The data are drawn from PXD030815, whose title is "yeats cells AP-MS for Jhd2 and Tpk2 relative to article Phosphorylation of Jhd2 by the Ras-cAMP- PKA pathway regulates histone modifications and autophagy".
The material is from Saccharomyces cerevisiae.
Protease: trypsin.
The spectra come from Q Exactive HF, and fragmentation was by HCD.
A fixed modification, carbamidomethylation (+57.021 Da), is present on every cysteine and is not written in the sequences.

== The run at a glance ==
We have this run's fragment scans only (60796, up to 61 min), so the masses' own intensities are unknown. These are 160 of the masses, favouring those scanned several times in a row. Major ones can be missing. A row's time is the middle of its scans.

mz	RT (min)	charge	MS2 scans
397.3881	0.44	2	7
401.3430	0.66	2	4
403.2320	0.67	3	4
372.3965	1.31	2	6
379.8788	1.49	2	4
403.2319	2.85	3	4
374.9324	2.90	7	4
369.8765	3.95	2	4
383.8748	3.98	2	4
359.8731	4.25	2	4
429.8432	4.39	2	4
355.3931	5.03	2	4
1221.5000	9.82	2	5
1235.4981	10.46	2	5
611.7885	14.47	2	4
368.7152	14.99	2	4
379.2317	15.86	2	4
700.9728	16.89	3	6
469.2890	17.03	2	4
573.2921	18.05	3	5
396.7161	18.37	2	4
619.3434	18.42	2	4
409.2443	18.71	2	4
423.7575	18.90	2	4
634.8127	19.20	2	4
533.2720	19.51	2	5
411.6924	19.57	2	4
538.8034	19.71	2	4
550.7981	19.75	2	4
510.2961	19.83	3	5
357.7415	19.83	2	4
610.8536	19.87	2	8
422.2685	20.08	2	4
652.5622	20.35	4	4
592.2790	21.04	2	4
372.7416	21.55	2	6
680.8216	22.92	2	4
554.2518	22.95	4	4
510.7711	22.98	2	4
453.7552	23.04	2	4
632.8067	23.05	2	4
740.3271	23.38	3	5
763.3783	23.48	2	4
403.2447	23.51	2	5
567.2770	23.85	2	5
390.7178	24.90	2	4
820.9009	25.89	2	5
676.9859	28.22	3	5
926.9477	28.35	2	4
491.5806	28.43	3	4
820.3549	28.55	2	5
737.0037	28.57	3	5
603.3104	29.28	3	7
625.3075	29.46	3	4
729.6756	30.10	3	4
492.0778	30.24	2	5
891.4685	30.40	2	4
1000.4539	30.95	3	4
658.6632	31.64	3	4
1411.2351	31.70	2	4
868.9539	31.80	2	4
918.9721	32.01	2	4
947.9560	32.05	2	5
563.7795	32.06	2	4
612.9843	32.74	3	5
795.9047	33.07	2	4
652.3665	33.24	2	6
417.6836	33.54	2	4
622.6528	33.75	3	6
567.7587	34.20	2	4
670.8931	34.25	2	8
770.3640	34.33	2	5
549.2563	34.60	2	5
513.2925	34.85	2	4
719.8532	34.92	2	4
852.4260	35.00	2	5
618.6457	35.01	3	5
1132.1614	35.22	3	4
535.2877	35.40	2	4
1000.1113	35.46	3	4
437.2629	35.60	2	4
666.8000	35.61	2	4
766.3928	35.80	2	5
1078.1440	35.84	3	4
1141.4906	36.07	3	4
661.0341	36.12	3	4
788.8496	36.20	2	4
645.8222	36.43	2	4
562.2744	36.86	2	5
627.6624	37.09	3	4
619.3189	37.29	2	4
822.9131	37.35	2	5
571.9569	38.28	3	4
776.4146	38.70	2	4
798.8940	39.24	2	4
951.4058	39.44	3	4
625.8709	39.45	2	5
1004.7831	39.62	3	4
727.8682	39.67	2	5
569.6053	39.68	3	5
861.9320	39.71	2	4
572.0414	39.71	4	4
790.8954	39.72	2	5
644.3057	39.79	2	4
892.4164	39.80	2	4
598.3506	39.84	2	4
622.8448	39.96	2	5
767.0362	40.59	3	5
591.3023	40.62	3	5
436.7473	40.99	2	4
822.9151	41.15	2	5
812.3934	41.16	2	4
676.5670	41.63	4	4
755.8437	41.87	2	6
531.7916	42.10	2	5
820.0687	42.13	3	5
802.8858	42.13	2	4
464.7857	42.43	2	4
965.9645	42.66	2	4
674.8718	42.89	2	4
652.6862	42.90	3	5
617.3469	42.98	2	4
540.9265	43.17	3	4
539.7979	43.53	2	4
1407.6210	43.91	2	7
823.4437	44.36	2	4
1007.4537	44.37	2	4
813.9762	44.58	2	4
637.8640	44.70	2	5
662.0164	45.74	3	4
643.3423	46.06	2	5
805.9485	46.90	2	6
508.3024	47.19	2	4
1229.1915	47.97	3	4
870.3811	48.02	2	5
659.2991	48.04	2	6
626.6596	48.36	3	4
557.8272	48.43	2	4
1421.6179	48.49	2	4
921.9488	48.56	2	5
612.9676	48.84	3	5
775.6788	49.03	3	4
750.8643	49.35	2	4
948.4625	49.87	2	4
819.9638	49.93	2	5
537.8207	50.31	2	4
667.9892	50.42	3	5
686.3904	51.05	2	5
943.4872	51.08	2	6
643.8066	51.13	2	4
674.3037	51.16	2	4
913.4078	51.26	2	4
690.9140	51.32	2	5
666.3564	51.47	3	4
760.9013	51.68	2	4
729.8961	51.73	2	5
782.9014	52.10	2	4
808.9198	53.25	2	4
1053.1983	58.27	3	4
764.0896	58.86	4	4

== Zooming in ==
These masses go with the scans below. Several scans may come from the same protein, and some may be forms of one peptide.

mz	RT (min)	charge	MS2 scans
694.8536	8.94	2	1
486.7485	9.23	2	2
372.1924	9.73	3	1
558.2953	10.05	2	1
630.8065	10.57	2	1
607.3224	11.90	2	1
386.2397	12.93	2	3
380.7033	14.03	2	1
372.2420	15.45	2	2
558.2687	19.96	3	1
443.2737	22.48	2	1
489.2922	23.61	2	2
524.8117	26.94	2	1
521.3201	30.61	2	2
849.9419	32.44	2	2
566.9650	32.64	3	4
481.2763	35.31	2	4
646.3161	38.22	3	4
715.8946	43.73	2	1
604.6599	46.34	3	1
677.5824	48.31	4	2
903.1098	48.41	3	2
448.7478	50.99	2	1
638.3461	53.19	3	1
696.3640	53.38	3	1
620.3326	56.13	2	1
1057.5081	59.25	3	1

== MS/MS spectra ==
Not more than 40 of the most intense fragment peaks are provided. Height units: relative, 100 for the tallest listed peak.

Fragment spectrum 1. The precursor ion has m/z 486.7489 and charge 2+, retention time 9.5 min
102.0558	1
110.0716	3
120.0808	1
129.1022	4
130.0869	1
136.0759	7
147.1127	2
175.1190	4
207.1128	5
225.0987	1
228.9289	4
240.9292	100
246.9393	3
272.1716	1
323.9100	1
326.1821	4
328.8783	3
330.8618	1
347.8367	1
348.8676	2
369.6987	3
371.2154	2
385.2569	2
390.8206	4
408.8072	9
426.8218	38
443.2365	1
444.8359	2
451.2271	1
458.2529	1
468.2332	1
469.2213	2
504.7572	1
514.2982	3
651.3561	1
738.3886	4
Top hit: AYSHELPR
Probability: 98%
Protein: Large ribosomal subunit protein uL18 (RPL5, P26321)
Ions assigned:
immonium E	102.0558
immonium H	110.0716
immonium Y	136.0759
y1	175.1190
a2	207.1128
y2	272.1716
y5^2+	326.1821
y6^2+	369.6987
y3	385.2569
y7^2+	451.2271
y4	514.2982
y5	651.3561
y6	738.3886

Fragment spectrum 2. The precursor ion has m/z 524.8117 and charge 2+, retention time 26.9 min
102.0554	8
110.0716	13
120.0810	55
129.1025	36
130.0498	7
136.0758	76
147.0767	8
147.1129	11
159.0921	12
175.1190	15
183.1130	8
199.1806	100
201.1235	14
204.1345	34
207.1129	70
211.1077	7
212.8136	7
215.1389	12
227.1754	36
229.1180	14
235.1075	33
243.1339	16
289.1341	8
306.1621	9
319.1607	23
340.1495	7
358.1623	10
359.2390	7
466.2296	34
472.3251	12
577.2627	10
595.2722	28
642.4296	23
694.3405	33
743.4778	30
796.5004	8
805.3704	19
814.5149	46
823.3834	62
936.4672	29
Top hit: AYATGLLIAR
Probability: 99%
Protein: Large ribosomal subunit protein uL18 (RPL5, P26321)
Ions assigned:
immonium Y	136.0758
y1	175.1190
a2	207.1129
b2	235.1075
y3	359.2390
y4	472.3251
y6	642.4296
y7	743.4778
y8-H2O	796.5004
y8	814.5149

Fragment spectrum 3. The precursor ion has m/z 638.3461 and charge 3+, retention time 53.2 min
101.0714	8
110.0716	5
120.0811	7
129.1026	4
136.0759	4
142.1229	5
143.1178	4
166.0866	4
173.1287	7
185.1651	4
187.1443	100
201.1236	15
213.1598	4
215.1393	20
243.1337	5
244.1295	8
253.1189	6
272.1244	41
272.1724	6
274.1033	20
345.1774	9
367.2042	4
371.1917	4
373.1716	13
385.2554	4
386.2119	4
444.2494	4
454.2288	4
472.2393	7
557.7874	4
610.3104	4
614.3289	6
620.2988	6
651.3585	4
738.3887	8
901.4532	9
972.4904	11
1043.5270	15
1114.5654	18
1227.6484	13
Compared with scan 1, this peptide measures about 940.53 Da heavier. Recurring here: scan 1's y2, y3, y5 and y6.
Top hit: TITGDVVLAAAYSHELPR
Probability: 90%
Protein: Large ribosomal subunit protein uL18 (RPL5, P26321)
Ions assigned:
immonium H	110.0716
immonium Y	136.0759
int VL-CO	185.1651
a2	187.1443
int VL	213.1598
b2	215.1393
int EL	243.1337
int GDV	272.1244
y2	272.1724
int TGD	274.1033
int GDVV	371.1917
int TGDV	373.1716
y3	385.2554
y10^2+	557.7874
y11^2+	614.3289
y5	651.3585
y6	738.3887
y7	901.4532
y8	972.4904
y9	1043.5270
y10	1114.5654
y11	1227.6484

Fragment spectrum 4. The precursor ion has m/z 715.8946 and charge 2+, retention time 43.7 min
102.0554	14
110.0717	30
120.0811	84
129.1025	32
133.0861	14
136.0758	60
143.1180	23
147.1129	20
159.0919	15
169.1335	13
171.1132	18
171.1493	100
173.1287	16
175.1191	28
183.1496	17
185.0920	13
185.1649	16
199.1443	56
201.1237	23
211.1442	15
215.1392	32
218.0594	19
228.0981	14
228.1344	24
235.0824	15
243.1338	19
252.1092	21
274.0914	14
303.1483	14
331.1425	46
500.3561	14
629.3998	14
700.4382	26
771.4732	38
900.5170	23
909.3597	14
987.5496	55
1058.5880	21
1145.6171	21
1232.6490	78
Top hit: VVSSASEAAEVLLR
Probability: 99%
Protein: T-complex protein 1 subunit beta (CCT2, P39076)
Ions assigned:
immonium E	102.0554
a2	171.1493
y1	175.1191
b2	199.1443
y4	500.3561
y5	629.3998
y6	700.4382
y7	771.4732
y8	900.5170
y9	987.5496
y10	1058.5880
y11	1145.6171
y12	1232.6490

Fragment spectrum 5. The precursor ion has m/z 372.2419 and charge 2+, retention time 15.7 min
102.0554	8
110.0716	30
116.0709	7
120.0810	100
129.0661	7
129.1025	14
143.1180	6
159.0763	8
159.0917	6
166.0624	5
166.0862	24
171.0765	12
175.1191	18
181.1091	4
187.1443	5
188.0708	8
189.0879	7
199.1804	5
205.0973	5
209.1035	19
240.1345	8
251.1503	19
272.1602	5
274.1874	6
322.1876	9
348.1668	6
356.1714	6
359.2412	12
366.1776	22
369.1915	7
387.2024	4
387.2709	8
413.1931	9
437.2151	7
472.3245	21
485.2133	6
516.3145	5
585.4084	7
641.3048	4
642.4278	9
Compared with scan 2, the neutral mass is about 305.14 Da lighter. Shared peaks include that scan's y1, y3, y4 and y6.
Top hit: TGLLIAR
Probability: 98%
Protein: Large ribosomal subunit protein uL18 (RPL5, P26321)
Ions assigned:
b2	159.0763
y1	175.1191
b3	272.1602
y3	359.2412
y4	472.3245
y5	585.4084
y6	642.4278

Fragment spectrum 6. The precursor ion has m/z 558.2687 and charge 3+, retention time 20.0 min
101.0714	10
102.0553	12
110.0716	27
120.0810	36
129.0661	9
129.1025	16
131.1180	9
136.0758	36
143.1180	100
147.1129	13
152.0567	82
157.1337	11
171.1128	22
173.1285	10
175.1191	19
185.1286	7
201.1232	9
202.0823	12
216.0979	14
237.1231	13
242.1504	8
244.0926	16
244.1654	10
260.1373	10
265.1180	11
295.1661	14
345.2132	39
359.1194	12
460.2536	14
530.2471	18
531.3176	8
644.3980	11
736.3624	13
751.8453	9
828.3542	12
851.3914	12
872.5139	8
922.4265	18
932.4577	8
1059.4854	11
Top hit: GINSIEHADFEGVER
Probability: 99%
Protein: T-complex protein 1 subunit beta (CCT2, P39076)
Ions assigned:
immonium E	102.0553
immonium H	110.0716
immonium F	120.0810
a2	143.1180
b2	171.1128
int SI-CO	173.1285
y1	175.1191
int SI	201.1232
int NS	202.0823
y4	460.2536
y9^2+	530.2471
y6	736.3624
y13^2+	751.8453
y7	851.3914
y8	922.4265
y9	1059.4854

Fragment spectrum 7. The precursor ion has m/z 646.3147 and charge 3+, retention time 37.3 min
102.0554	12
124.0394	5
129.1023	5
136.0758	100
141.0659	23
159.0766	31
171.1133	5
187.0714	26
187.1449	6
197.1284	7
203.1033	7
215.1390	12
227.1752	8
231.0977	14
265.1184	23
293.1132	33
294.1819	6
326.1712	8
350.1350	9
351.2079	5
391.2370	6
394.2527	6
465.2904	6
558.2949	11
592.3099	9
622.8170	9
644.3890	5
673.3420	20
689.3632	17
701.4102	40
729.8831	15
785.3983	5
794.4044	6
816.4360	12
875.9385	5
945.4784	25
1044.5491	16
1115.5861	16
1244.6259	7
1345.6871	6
Top hit: GEYELTEAVEDGPRPFK
Probability: 99%
Protein: Large ribosomal subunit protein uL18 (RPL5, P26321)
Ions assigned:
immonium E	102.0554
y1-H2O	129.1023
immonium Y	136.0758
a2	159.0766
int AV	171.1133
b2	187.0714
int LT-CO	187.1449
int LT-H2O	197.1284
int TE-CO	203.1033
int LT	215.1390
int TE	231.0977
int EY-CO	265.1184
int EY	293.1132
y2	294.1819
b3	350.1350
y6^2+	351.2079
y3	391.2370
y10^2+	558.2949
y11^2+	622.8170
y5	644.3890
y12^2+	673.3420
y6	701.4102
y13^2+	729.8831
y14-H2O^2+	785.3983
y14^2+	794.4044
y7	816.4360
y15^2+	875.9385
y8	945.4784
y9	1044.5491
y10	1115.5861
y11	1244.6259
y12	1345.6871

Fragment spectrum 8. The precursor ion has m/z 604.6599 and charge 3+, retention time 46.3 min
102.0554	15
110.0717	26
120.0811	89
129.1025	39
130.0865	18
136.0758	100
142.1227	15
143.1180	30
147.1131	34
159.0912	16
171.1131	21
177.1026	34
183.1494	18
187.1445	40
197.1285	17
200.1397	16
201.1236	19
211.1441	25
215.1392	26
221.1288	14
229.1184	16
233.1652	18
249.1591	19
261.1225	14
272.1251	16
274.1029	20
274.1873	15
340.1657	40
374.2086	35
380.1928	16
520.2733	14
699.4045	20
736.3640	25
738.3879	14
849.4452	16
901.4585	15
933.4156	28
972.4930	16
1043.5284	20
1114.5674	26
Against scan 3, the neutral mass is about 101.06 Da lighter. Shared peaks include that scan's y6, y7, y8, y9 and y10.
Top hit: ITGDVVLAAAYSHELPR
Probability: 90%
Protein: Large ribosomal subunit protein uL18 (RPL5, P26321)
Ions assigned:
immonium E	102.0554
immonium H	110.0717
immonium Y	136.0758
a2	187.1445
b2-H2O	197.1285
b2	215.1392
int GDV	272.1251
int TGD	274.1029
int HEL	380.1928
y6	738.3879
y7	901.4585
y8	972.4930
y9	1043.5284
y10	1114.5674

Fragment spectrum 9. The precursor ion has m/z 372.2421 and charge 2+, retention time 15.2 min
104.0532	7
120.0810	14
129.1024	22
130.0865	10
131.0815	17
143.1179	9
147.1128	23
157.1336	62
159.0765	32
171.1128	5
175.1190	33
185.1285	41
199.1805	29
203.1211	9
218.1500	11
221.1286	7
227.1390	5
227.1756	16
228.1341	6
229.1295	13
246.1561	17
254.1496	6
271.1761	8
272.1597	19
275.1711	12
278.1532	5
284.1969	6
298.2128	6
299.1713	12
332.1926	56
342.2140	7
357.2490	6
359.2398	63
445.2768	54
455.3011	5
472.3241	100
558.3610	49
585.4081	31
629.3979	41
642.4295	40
The same precursor as scan 5 and at about the same time. Shared peaks include that scan's b2, b3, y1, y3, y4, y5 and y6.
Top hit: TGLLIAR
Probability: 99%
Protein: Large ribosomal subunit protein uL18 (RPL5, P26321)
Ions assigned:
a2	131.0815
int GL-CO	143.1179
int IA-CO	157.1336
b2	159.0765
int GL	171.1128
y1	175.1190
int IA	185.1285
int LL-CO	199.1805
int LL	227.1756
y2-NH3	229.1295
y2	246.1561
b3-H2O	254.1496
b3	272.1597
int GLL	284.1969
int LIA	298.2128
y3-NH3	342.2140
y3	359.2398
y4-NH3	455.3011
y4	472.3241
y5	585.4081
y6	642.4295

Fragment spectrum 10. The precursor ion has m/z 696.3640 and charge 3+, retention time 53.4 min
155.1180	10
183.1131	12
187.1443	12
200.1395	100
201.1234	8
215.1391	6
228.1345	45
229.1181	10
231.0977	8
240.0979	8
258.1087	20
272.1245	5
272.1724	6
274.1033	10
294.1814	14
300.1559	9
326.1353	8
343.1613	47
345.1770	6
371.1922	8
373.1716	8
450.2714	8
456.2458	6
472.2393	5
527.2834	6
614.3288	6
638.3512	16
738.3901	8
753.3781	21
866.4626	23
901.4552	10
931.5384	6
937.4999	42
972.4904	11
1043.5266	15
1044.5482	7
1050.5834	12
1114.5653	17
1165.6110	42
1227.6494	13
Relative to scan 3, this peptide measures about 174.05 Da heavier. Recurring here: that scan's y2, y6, y7, y8, y9, y10, y11 and y11^2+.
Top hit: SSTITGDVVLAAAYSHELPR
Probability: 90%
Protein: Large ribosomal subunit protein uL18 (RPL5, P26321)
Ions assigned:
b3-H2O	258.1087
y2	272.1724
b4-H2O	371.1922
b5-H2O	472.2393
y11^2+	614.3288
y6	738.3901
y7	901.4552
y8	972.4904
y9	1043.5266
y10	1114.5653
y11	1227.6494

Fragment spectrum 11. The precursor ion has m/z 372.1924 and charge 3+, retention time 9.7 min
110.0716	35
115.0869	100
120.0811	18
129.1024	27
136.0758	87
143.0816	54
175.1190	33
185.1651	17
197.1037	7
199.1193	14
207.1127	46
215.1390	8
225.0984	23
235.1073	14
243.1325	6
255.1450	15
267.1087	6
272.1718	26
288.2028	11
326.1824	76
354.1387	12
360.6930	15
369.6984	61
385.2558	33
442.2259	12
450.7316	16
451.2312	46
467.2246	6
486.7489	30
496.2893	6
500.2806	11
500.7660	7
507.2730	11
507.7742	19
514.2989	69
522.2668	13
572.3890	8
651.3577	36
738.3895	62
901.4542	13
Relative to scan 1, this peptide measures about 142.07 Da heavier. Recurring here: scan 1's y2, y3, y4, y5, y5^2+, y6, y6^2+ and y7^2+.
Top hit: AAAYSHELPR
Probability: 99%
Protein: Large ribosomal subunit protein uL18 (RPL5, P26321)
Ions assigned:
immonium H	110.0716
a2	115.0869
immonium Y	136.0758
b2	143.0816
y1	175.1190
int SH-CO	197.1037
int AY-CO	207.1127
int EL-CO	215.1390
int SH	225.0984
int AY	235.1073
int EL	243.1325
y2-NH3	255.1450
int HE	267.1087
y2	272.1718
y5^2+	326.1824
int SHE	354.1387
y6-H2O^2+	360.6930
y6^2+	369.6984
y3	385.2558
y7-H2O^2+	442.2259
y7^2+	451.2312
int SHEL	467.2246
y8^2+	486.7489
y4-H2O	496.2893
y4	514.2989
y9^2+	522.2668
y5	651.3577
y6	738.3895
y7	901.4542

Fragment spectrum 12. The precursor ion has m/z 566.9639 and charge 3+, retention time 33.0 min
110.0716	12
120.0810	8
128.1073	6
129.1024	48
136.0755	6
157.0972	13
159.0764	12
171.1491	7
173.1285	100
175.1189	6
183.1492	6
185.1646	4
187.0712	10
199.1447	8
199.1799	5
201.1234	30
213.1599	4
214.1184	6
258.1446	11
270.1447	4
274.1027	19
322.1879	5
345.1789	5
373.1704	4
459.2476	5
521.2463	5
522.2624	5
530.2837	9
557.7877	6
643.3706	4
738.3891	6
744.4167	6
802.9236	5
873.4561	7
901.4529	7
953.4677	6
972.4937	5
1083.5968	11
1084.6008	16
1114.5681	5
Compared with scan 8, this peptide measures about 113.09 Da lighter. The peaks in common include scan 8's y6, y7, y8 and y10.
Top hit: TGDVVLAAAYSHELPR
Probability: 99%
Protein: Large ribosomal subunit protein uL18 (RPL5, P26321)
Ions assigned:
immonium H	110.0716
immonium Y	136.0755
b2	159.0764
y1	175.1189
int AAA	214.1184
b3	274.1027
a4	345.1789
b4	373.1704
y9^2+	522.2624
y10^2+	557.7877
y6	738.3891
y7	901.4529
y8	972.4937
y10	1114.5681

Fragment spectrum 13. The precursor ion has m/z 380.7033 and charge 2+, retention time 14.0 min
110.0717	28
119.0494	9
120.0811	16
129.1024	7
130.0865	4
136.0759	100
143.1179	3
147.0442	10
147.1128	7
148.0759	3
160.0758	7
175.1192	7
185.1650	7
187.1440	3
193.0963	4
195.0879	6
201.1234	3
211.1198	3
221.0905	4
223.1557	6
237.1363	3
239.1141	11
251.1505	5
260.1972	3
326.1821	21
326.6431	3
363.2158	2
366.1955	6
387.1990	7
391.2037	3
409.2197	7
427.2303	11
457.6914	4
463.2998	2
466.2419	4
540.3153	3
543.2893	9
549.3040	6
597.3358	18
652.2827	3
Top hit: YGITHGL
Probability: 95%
Protein: Large ribosomal subunit protein uL18 (RPL5, P26321)
Ions assigned:
immonium H	110.0717
immonium Y	136.0759
a2	193.0963
int HG	195.0879
int TH-CO	211.1198
b2	221.0905
int TH	239.1141
y3	326.1821
y4-H2O	409.2197
y4	427.2303
y5	540.3153
y6	597.3358

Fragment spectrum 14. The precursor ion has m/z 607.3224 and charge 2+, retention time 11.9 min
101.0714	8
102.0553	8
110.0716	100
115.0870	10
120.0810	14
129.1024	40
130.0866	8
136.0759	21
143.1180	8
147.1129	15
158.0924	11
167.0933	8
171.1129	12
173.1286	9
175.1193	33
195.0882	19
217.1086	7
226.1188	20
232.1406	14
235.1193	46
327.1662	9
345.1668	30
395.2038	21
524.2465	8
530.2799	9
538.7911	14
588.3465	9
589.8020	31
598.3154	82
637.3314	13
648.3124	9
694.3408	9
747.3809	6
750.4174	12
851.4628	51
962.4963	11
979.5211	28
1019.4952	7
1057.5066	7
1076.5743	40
Top hit: HPQTIIEGYR
Probability: 99%
Protein: T-complex protein 1 subunit beta (CCT2, P39076)
Ions assigned:
immonium Q	101.0714
immonium E	102.0553
immonium H	110.0716
immonium Y	136.0759
y1-NH3	158.0924
y1	175.1193
b2-H2O	217.1086
int PQ	226.1188
b2	235.1193
int PQT	327.1662
b3-H2O	345.1668
y3	395.2038
y4	524.2465
y9-NH3^2+	530.2799
y9^2+	538.7911
parent-H2O^2+	598.3154
y5	637.3314
y6	750.4174
y7	851.4628
y8-NH3	962.4963
y8	979.5211
y9	1076.5743

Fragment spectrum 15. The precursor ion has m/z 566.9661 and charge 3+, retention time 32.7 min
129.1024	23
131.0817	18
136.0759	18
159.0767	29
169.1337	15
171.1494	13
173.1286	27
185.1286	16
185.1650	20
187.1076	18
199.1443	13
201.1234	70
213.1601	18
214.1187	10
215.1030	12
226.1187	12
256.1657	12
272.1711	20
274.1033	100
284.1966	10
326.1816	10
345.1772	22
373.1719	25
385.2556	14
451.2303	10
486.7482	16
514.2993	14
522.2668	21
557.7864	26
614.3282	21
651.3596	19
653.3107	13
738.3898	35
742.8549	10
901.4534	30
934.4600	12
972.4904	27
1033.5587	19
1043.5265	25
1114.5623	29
Same precursor as scan 12 and at about the same time. Recurring here: that scan's b3, b4, y6, y7, y8, y9^2+, y10 and y10^2+.
Top hit: TGDVVLAAAYSHELPR
Probability: 99%
Protein: Large ribosomal subunit protein uL18 (RPL5, P26321)
Ions assigned:
a2	131.0817
immonium Y	136.0759
b2	159.0767
int VV-CO	171.1494
int LA	185.1286
int VL-CO	185.1650
int DV-CO	187.1076
int VV	199.1443
int VL	213.1601
int AAA	214.1187
int DV	215.1030
int LAA	256.1657
y2	272.1711
b3	274.1033
int VLA	284.1966
y5^2+	326.1816
a4	345.1772
b4	373.1719
y3	385.2556
y7^2+	451.2303
y8^2+	486.7482
y4	514.2993
y9^2+	522.2668
y10^2+	557.7864
y11^2+	614.3282
y5	651.3596
y6	738.3898
y7	901.4534
y8	972.4904
y9	1043.5265
y10	1114.5623

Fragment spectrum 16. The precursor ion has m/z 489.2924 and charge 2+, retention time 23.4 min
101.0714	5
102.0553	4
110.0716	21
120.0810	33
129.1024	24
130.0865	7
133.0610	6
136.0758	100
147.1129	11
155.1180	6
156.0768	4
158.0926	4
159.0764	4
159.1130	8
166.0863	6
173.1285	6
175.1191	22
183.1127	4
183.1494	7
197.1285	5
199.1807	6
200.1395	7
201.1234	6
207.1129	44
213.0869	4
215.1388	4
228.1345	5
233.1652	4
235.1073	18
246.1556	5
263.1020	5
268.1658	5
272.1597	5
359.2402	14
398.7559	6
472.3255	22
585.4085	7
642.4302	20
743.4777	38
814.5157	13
Against scan 2, the neutral mass is about 71.04 Da lighter. The peaks in common include scan 2's y1, y3, y4, y6, y7 and y8.
Top hit: YATGLLIAR
Probability: 99%
Protein: Large ribosomal subunit protein uL18 (RPL5, P26321)
Ions assigned:
immonium Y	136.0758
y1-NH3	158.0926
int TG	159.0764
y1	175.1191
a2	207.1129
b2	235.1073
y2	246.1556
int TGL	272.1597
y3	359.2402
y8-H2O^2+	398.7559
y4	472.3255
y5	585.4085
y6	642.4302
y7	743.4777
y8	814.5157

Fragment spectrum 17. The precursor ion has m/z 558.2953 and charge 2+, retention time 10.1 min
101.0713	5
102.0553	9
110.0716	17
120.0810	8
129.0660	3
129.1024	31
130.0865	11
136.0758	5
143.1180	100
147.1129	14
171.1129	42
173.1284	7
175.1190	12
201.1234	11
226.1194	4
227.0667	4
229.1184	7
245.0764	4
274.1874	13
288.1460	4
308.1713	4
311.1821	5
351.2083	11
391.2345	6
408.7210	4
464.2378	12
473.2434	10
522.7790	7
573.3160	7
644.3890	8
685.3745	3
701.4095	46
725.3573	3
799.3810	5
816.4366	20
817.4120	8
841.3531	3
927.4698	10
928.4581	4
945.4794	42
Compared with scan 7, the neutral mass is about 821.35 Da lighter. Shared peaks include that scan's y3, y5, y6, y6^2+, y7 and y8.
Top hit: AVEDGPRPFK
Probability: 99%
Protein: Large ribosomal subunit protein uL18 (RPL5, P26321)
Ions assigned:
immonium E	102.0553
immonium F	120.0810
y1-H2O	129.1024
y1-NH3	130.0865
a2	143.1180
y1	147.1129
b2	171.1129
int VE-CO	201.1234
int ED-H2O	227.0667
int VE	229.1184
int ED	245.0764
int GPR	311.1821
y6^2+	351.2083
y3	391.2345
y7^2+	408.7210
y8-H2O^2+	464.2378
y8^2+	473.2434
y9^2+	522.7790
y5	644.3890
y6	701.4095
b7	725.3573
y7	816.4366
y8-H2O	927.4698
y8-NH3	928.4581
y8	945.4794

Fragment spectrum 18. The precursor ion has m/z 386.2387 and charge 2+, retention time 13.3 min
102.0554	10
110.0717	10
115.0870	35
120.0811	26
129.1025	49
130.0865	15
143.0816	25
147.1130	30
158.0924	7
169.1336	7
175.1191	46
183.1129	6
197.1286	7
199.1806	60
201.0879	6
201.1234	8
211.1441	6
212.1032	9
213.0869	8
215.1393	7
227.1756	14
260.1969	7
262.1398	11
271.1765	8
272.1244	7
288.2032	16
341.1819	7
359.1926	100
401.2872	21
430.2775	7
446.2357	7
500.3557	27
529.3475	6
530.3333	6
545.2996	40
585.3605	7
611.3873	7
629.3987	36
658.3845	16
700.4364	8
Relative to scan 4, the neutral mass is about 659.31 Da lighter. The peaks in common include scan 4's y1, y4, y5 and y6.
Top hit: AAEVLLR
Probability: 99%
Protein: T-complex protein 1 subunit beta (CCT2, P39076)
Ions assigned:
immonium E	102.0554
a2	115.0870
b2	143.0816
y1-NH3	158.0924
y1	175.1191
y2-NH3	271.1765
b3	272.1244
y2	288.2032
y3	401.2872
y4	500.3557
y5-H2O	611.3873
y5	629.3987
y6	700.4364

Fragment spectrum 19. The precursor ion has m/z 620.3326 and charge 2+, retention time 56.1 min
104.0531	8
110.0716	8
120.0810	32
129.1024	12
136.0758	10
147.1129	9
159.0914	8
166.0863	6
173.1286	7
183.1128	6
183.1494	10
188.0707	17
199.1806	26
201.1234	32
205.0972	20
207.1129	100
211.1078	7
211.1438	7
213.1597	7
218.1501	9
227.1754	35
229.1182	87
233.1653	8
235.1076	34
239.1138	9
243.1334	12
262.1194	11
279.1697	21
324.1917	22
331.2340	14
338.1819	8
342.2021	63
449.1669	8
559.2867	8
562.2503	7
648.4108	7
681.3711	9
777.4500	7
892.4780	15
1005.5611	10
Top hit: SFLDEGFILAK
Probability: 99%
Protein: T-complex protein 1 subunit beta (CCT2, P39076)
Ions assigned:
immonium F	120.0810
y1-H2O	129.1024
y1	147.1129
y2-NH3	201.1234
a2	207.1129
y2	218.1501
b2	235.1076
y3	331.2340
int DEGF	449.1669
y6	648.4108
y7	777.4500
y8	892.4780
y9	1005.5611

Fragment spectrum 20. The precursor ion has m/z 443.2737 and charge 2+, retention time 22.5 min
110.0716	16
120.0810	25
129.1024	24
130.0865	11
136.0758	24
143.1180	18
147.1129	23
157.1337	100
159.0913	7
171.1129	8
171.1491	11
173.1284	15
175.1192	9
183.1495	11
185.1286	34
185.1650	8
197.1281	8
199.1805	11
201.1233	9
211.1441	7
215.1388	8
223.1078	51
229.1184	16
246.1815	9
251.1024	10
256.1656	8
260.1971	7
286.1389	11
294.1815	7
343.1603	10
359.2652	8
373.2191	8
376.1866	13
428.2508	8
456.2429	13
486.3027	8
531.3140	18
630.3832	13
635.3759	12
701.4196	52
Top hit: AIAVGDLVK
Probability: 99%
Protein: T-complex protein 1 subunit beta (CCT2, P39076)
Ions assigned:
y1-H2O	129.1024
y1-NH3	130.0865
int AV-CO	143.1180
y1	147.1129
a2	157.1337
int AV	171.1129
b2	185.1286
int DL-CO	201.1233
int DL	229.1184
y2	246.1815
b3	256.1656
int GDL	286.1389
int AVGD	343.1603
y3	359.2652
y5	531.3140
y6	630.3832
y7	701.4196

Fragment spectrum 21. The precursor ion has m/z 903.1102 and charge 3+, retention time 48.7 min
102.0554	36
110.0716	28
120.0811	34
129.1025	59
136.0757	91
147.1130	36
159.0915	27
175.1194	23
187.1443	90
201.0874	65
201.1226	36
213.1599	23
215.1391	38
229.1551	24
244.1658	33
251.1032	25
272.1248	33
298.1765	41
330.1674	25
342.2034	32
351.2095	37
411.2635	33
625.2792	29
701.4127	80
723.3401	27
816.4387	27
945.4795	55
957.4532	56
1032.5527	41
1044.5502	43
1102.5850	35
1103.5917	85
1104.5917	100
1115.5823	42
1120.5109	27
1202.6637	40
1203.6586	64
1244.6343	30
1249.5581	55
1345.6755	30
Against scan 7, the neutral mass is about 770.39 Da heavier. The peaks in common include scan 7's y6, y6^2+, y7, y8, y9, y10, y11 and y12. Shifted by that mass: that scan's b2 to 957.4532 (b9 here), b3 to 1120.5109 (b10 here).
Top hit: KGVEEVEGEYELTEAVEDGPRPFK
Probability: 90%
Protein: Large ribosomal subunit protein uL18 (RPL5, P26321)
Ions assigned:
immonium E	102.0554
immonium F	120.0811
y1-H2O	129.1025
immonium Y	136.0757
y1	147.1130
int LT-CO	187.1443
int EA	201.0874
int LT	215.1391
y6^2+	351.2095
b11^2+	625.2792
y6	701.4127
b13-H2O^2+	723.3401
y7	816.4387
y8	945.4795
b9	957.4532
y9	1044.5502
y10	1115.5823
b10	1120.5109
y11	1244.6343
b11	1249.5581
y12	1345.6755

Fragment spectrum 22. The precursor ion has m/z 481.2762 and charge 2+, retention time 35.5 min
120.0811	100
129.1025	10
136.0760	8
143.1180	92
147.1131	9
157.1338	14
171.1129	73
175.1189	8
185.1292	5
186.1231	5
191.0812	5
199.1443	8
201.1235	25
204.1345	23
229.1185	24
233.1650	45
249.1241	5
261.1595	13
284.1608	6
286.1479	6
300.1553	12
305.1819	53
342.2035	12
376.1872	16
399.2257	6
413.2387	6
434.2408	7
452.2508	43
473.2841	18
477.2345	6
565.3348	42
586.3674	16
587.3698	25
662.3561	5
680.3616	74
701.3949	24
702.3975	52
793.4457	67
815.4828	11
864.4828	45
Top hit: FLDIGLQR
Probability: 75%
Protein: Large ribosomal subunit protein uL18 (RPL5, P26321), if the peptide is right
Ions assigned:
immonium F	120.0811
y1	175.1189
a2	233.1650
b2	261.1595
y2-NH3	286.1479
int LDI	342.2035
b3	376.1872
y7-NH3^2+	399.2257
y4	473.2841
y5	586.3674
y6	701.3949

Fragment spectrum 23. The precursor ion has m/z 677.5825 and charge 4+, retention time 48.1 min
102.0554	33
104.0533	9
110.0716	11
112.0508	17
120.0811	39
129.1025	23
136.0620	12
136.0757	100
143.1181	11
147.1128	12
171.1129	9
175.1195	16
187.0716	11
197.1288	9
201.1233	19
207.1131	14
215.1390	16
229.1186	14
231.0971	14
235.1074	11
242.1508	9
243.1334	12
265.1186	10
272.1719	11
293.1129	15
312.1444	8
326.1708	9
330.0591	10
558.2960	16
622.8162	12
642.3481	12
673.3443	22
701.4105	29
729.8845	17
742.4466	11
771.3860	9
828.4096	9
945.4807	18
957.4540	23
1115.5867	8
The same neutral mass as scan 21, in a different charge state. Shared peaks include scan 21's b9, y1, y6, y8 and y10.
Top hit: KGVEEVEGEYELTEAVEDGPRPFK
Probability: 90%
Protein: Large ribosomal subunit protein uL18 (RPL5, P26321)
Ions assigned:
immonium E	102.0554
immonium F	120.0811
y1-H2O	129.1025
immonium Y	136.0757
int AV-CO	143.1181
y1	147.1128
int AV	171.1129
int EG	187.0716
int LT-H2O	197.1288
int VE-CO	201.1233
int LT	215.1390
int VE	229.1186
int TE	231.0971
int EL	243.1334
int EY-CO	265.1186
int EY	293.1129
y10^2+	558.2960
y11^2+	622.8162
b6	642.3481
y12^2+	673.3443
y6	701.4105
y13^2+	729.8845
b7	771.3860
b8	828.4096
y8	945.4807
b9	957.4540
y10	1115.5867

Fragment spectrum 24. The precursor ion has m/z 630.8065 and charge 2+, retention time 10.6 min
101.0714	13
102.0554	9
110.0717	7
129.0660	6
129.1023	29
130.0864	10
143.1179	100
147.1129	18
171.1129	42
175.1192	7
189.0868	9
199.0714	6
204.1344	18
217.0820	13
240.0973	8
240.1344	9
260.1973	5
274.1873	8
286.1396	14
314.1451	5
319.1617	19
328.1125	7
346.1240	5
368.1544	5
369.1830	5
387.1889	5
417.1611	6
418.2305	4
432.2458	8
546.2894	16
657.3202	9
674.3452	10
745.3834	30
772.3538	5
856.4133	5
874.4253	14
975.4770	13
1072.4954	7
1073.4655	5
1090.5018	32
Top hit: AVDTEAQNIDGK
Probability: 99%
Protein: T-complex protein 1 subunit beta (CCT2, P39076)
Ions assigned:
immonium Q	101.0714
immonium E	102.0554
y1-H2O	129.1023
y1-NH3	130.0864
a2	143.1179
y1	147.1129
b2	171.1129
int DT-CO	189.0868
int DT-H2O	199.0714
y2	204.1344
int DT	217.0820
b3	286.1396
int AQN	314.1451
y3	319.1617
int DTE-H2O	328.1125
int DTE	346.1240
b4	387.1889
int DTEA	417.1611
y4	432.2458
y5	546.2894
y6-NH3	657.3202
y6	674.3452
y7	745.3834
y8-H2O	856.4133
y8	874.4253
y9	975.4770
y10-H2O	1072.4954
y10-NH3	1073.4655
y10	1090.5018

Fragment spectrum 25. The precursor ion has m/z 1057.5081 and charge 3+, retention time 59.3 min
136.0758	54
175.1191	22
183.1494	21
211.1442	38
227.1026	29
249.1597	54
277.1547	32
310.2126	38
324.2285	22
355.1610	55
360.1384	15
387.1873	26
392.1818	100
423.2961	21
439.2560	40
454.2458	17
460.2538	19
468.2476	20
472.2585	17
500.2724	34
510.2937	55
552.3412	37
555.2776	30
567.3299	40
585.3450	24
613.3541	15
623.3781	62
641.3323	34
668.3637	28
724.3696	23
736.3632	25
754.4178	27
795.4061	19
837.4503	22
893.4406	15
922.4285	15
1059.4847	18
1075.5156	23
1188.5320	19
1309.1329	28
Against scan 6, the neutral mass is about 1497.72 Da heavier. The peaks in common include that scan's y1, y4, y6, y8 and y9.
Top hit: IYDYPEQLFTDLGINSIEHADFEGVER
Probability: 90%
Protein: T-complex protein 1 subunit beta (CCT2, P39076)
Ions assigned:
immonium Y	136.0758
y1	175.1191
a2	249.1597
b2	277.1547
int PEQ	355.1610
int TDLG	387.1873
b3	392.1818
y4	460.2538
int PEQL	468.2476
y6	736.3632
y16^2+	893.4406
y8	922.4285
y9	1059.4847
y10	1188.5320

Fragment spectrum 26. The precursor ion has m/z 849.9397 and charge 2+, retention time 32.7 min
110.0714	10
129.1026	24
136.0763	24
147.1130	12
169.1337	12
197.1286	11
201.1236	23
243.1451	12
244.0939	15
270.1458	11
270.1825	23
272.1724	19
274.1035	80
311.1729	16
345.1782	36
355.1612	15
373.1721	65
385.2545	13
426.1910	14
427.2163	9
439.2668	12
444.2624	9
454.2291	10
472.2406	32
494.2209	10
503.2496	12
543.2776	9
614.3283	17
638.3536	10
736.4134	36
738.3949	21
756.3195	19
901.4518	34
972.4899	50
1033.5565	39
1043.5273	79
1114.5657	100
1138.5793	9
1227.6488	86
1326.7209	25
Same neutral mass as scan 12, at another charge and at about the same time. The peaks in common include scan 12's b3, b4, y6, y7, y8 and y10.
Top hit: TGDVVLAAAYSHELPR
Probability: 90%
Protein: Large ribosomal subunit protein uL18 (RPL5, P26321)
Ions assigned:
immonium H	110.0714
immonium Y	136.0763
y2	272.1724
b3	274.1035
a4	345.1782
b4-H2O	355.1612
b4	373.1721
y3	385.2545
b5-H2O	454.2291
b5	472.2406
y11^2+	614.3283
b7-H2O	638.3536
y6	738.3949
y7	901.4518
y8	972.4899
y9	1043.5273
y10	1114.5657
y11	1227.6488
y12	1326.7209

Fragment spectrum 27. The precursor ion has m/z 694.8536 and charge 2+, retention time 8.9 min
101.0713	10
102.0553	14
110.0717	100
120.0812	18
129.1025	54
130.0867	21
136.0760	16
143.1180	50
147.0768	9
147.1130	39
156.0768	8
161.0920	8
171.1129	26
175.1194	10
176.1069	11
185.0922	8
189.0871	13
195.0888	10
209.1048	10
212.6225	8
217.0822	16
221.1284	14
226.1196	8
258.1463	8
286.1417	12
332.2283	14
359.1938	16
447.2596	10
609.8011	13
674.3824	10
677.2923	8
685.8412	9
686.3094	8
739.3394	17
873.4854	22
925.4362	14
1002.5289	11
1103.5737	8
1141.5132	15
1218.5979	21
Against scan 24, the neutral mass is about 128.09 Da heavier. Recurring here: scan 24's b2, b3 and y1. Shifted by that mass: that scan's y2 to 332.2283 (y3 here), y3 to 447.2596 (y4 here), y5 to 674.3824 (y6 here), y7 to 873.4854 (y8 here), y8 to 1002.5289 (y9 here).
Top hit: AVDTEAQNIDGKK
Probability: 99%
Protein: T-complex protein 1 subunit beta (CCT2, P39076)
Ions assigned:
immonium Q	101.0713
immonium E	102.0553
y1-H2O	129.1025
y1-NH3	130.0867
a2	143.1180
y1	147.1130
b2	171.1129
int DT-CO	189.0871
int DT	217.0822
a3	258.1463
b3	286.1417
y3	332.2283
y4	447.2596
y11^2+	609.8011
y6	674.3824
parent-H2O^2+	685.8412
y8	873.4854
b9-NH3	925.4362
y9	1002.5289
y10	1103.5737
y11	1218.5979

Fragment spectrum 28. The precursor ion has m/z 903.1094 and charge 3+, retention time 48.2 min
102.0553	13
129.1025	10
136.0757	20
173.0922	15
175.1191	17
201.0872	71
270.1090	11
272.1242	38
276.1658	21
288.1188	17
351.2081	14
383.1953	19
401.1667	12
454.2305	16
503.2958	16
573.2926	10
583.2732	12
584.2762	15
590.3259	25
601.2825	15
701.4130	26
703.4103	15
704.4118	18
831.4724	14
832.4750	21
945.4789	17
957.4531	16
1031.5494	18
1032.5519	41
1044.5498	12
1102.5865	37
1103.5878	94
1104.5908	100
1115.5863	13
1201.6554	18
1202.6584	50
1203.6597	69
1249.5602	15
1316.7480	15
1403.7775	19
Same precursor as scan 21 and at about the same time. Recurring here: that scan's b9, b11, y6, y6^2+, y8, y9 and y10.
Top hit: KGVEEVEGEYELTEAVEDGPRPFK
Probability: 90%
Protein: Large ribosomal subunit protein uL18 (RPL5, P26321)
Ions assigned:
immonium E	102.0553
y1-H2O	129.1025
immonium Y	136.0757
y6^2+	351.2081
y6	701.4130
y8	945.4789
b9	957.4531
y9	1044.5498
y10	1115.5863
b11	1249.5602

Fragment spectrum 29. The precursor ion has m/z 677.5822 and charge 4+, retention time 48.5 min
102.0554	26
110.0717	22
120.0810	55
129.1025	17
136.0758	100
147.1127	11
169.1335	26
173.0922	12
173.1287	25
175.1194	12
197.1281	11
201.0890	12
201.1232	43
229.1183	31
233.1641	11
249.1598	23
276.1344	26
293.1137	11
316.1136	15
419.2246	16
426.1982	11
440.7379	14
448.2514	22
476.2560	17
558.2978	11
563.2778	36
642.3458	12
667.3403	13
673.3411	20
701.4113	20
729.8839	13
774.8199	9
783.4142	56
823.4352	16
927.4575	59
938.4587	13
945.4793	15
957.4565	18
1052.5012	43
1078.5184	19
Same precursor as scan 23 and at about the same time. The peaks in common include scan 23's b6, b9, y1, y6, y8, y10^2+, y12^2+ and y13^2+.
Top hit: KGVEEVEGEYELTEAVEDGPRPFK
Probability: 90%
Protein: Large ribosomal subunit protein uL18 (RPL5, P26321)
Ions assigned:
immonium E	102.0554
immonium F	120.0810
y1-H2O	129.1025
immonium Y	136.0758
y1	147.1127
int EGE	316.1136
y10^2+	558.2978
b6	642.3458
y12^2+	673.3411
y6	701.4113
y13^2+	729.8839
y8	945.4793
b9	957.4565

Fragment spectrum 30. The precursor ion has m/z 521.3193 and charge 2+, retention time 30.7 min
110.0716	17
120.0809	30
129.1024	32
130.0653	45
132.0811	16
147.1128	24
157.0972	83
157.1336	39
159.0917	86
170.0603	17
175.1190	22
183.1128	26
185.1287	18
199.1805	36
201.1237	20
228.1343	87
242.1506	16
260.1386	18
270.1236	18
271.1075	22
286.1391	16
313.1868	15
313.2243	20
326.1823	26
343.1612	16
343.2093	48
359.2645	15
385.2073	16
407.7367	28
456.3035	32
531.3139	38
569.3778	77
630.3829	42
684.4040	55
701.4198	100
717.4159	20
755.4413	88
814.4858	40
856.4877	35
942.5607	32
Against scan 20, the neutral mass is about 156.09 Da heavier. Recurring here: scan 20's y1, y3, y5, y6 and y7.
Top hit: VGAIAVGDLVK
Probability: 99%
Protein: T-complex protein 1 subunit beta (CCT2, P39076)
Ions assigned:
a2	129.1024
y1	147.1128
b2	157.0972
b3	228.1343
int GAI	242.1506
int GDL	286.1391
int GAIA	313.1868
int AVGD	343.1612
y3	359.2645
int VGDL	385.2073
y5	531.3139
y6	630.3829
y7	701.4198
y10	942.5607

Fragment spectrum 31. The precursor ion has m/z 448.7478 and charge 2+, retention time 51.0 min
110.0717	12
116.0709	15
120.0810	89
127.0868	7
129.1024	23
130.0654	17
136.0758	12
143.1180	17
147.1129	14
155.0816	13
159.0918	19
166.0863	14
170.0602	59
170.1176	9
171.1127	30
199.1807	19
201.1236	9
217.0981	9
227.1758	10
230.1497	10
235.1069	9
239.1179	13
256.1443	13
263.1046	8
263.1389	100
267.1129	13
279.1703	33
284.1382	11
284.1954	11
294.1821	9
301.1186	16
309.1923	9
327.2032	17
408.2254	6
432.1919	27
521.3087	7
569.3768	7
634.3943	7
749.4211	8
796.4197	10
Top hit: FDILNFK
Probability: 99%
Protein: Pleckstrin homology domain protein OPY1 (OPY1, P38271)
Ions assigned:
immonium F	120.0810
y1-H2O	129.1024
y1	147.1129
a2	235.1069
b2	263.1046
y2	294.1821
y3	408.2254
y4	521.3087
y5	634.3943
y6	749.4211

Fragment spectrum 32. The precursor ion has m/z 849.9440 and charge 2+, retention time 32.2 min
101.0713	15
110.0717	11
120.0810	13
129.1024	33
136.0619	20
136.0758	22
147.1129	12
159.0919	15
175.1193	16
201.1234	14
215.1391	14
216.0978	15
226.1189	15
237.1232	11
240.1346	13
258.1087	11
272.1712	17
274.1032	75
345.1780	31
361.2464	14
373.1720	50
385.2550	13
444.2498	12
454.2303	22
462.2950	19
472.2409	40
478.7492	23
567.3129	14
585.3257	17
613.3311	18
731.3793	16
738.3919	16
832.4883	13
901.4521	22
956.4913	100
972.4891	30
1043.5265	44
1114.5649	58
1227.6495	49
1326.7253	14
The same neutral mass as scan 15, at another charge and at about the same time. Shared peaks include scan 15's b4, y2, y3, y6, y7, y8, y9 and y10.
Top hit: TGDVVLAAAYSHELPR
Probability: 99%
Protein: Large ribosomal subunit protein uL18 (RPL5, P26321)
Ions assigned:
immonium H	110.0717
immonium Y	136.0758
y1	175.1193
y2	272.1712
b3	274.1032
a4	345.1780
b4	373.1720
y3	385.2550
b5-H2O	454.2303
b5	472.2409
b6-H2O	567.3129
b6	585.3257
y6	738.3919
y7	901.4521
y8	972.4891
y9	1043.5265
y10	1114.5649
y11	1227.6495
y12	1326.7253

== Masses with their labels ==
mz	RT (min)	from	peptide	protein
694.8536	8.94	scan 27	AVDTEAQNIDGKK	CCT2
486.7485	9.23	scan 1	AYSHELPR	RPL5
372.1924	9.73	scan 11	AAAYSHELPR	RPL5
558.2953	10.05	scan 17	AVEDGPRPFK	RPL5
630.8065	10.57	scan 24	AVDTEAQNIDGK	CCT2
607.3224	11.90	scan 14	HPQTIIEGYR	CCT2
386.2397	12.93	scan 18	AAEVLLR	CCT2
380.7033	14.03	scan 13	YGITHGL	RPL5
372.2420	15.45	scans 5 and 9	TGLLIAR	RPL5
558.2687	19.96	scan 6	GINSIEHADFEGVER	CCT2
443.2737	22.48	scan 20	AIAVGDLVK	CCT2
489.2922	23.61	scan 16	YATGLLIAR	RPL5
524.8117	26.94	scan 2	AYATGLLIAR	RPL5
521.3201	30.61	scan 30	VGAIAVGDLVK	CCT2
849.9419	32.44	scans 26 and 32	TGDVVLAAAYSHELPR	RPL5
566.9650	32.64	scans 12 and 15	TGDVVLAAAYSHELPR	RPL5
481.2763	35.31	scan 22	FLDIGLQR (uncertain)	RPL5, if the peptide is right
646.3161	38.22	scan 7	GEYELTEAVEDGPRPFK	RPL5
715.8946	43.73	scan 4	VVSSASEAAEVLLR	CCT2
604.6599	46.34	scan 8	ITGDVVLAAAYSHELPR	RPL5
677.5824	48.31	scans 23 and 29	KGVEEVEGEYELTEAVEDGPRPFK	RPL5
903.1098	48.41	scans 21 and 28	KGVEEVEGEYELTEAVEDGPRPFK	RPL5
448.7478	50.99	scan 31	FDILNFK	OPY1
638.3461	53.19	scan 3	TITGDVVLAAAYSHELPR	RPL5
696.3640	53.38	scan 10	SSTITGDVVLAAAYSHELPR	RPL5
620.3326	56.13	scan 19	SFLDEGFILAK	CCT2
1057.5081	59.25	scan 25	IYDYPEQLFTDLGINSIEHADFEGVER	CCT2

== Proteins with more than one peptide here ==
- Scans 1, 2, 3, 5, 7, 8, 9, 10, 11, 12, 13, 15, 16, 17, 21, 23, 26, 28, 29 and 32: 13 peptides of Large ribosomal subunit protein uL18 (RPL5, P26321). These scans cover residues 66-92, 98-107 and 120-143 of its 297 residues. Scan 22 may belong here too.
- Scans 4, 6, 14, 18, 19, 20, 24, 25, 27 and 30: 10 peptides of T-complex protein 1 subunit beta (CCT2, P39076). These scans cover residues 24-34, 116-125, 206-216, 290-316, 414-426 and 497-510 of its 527 residues.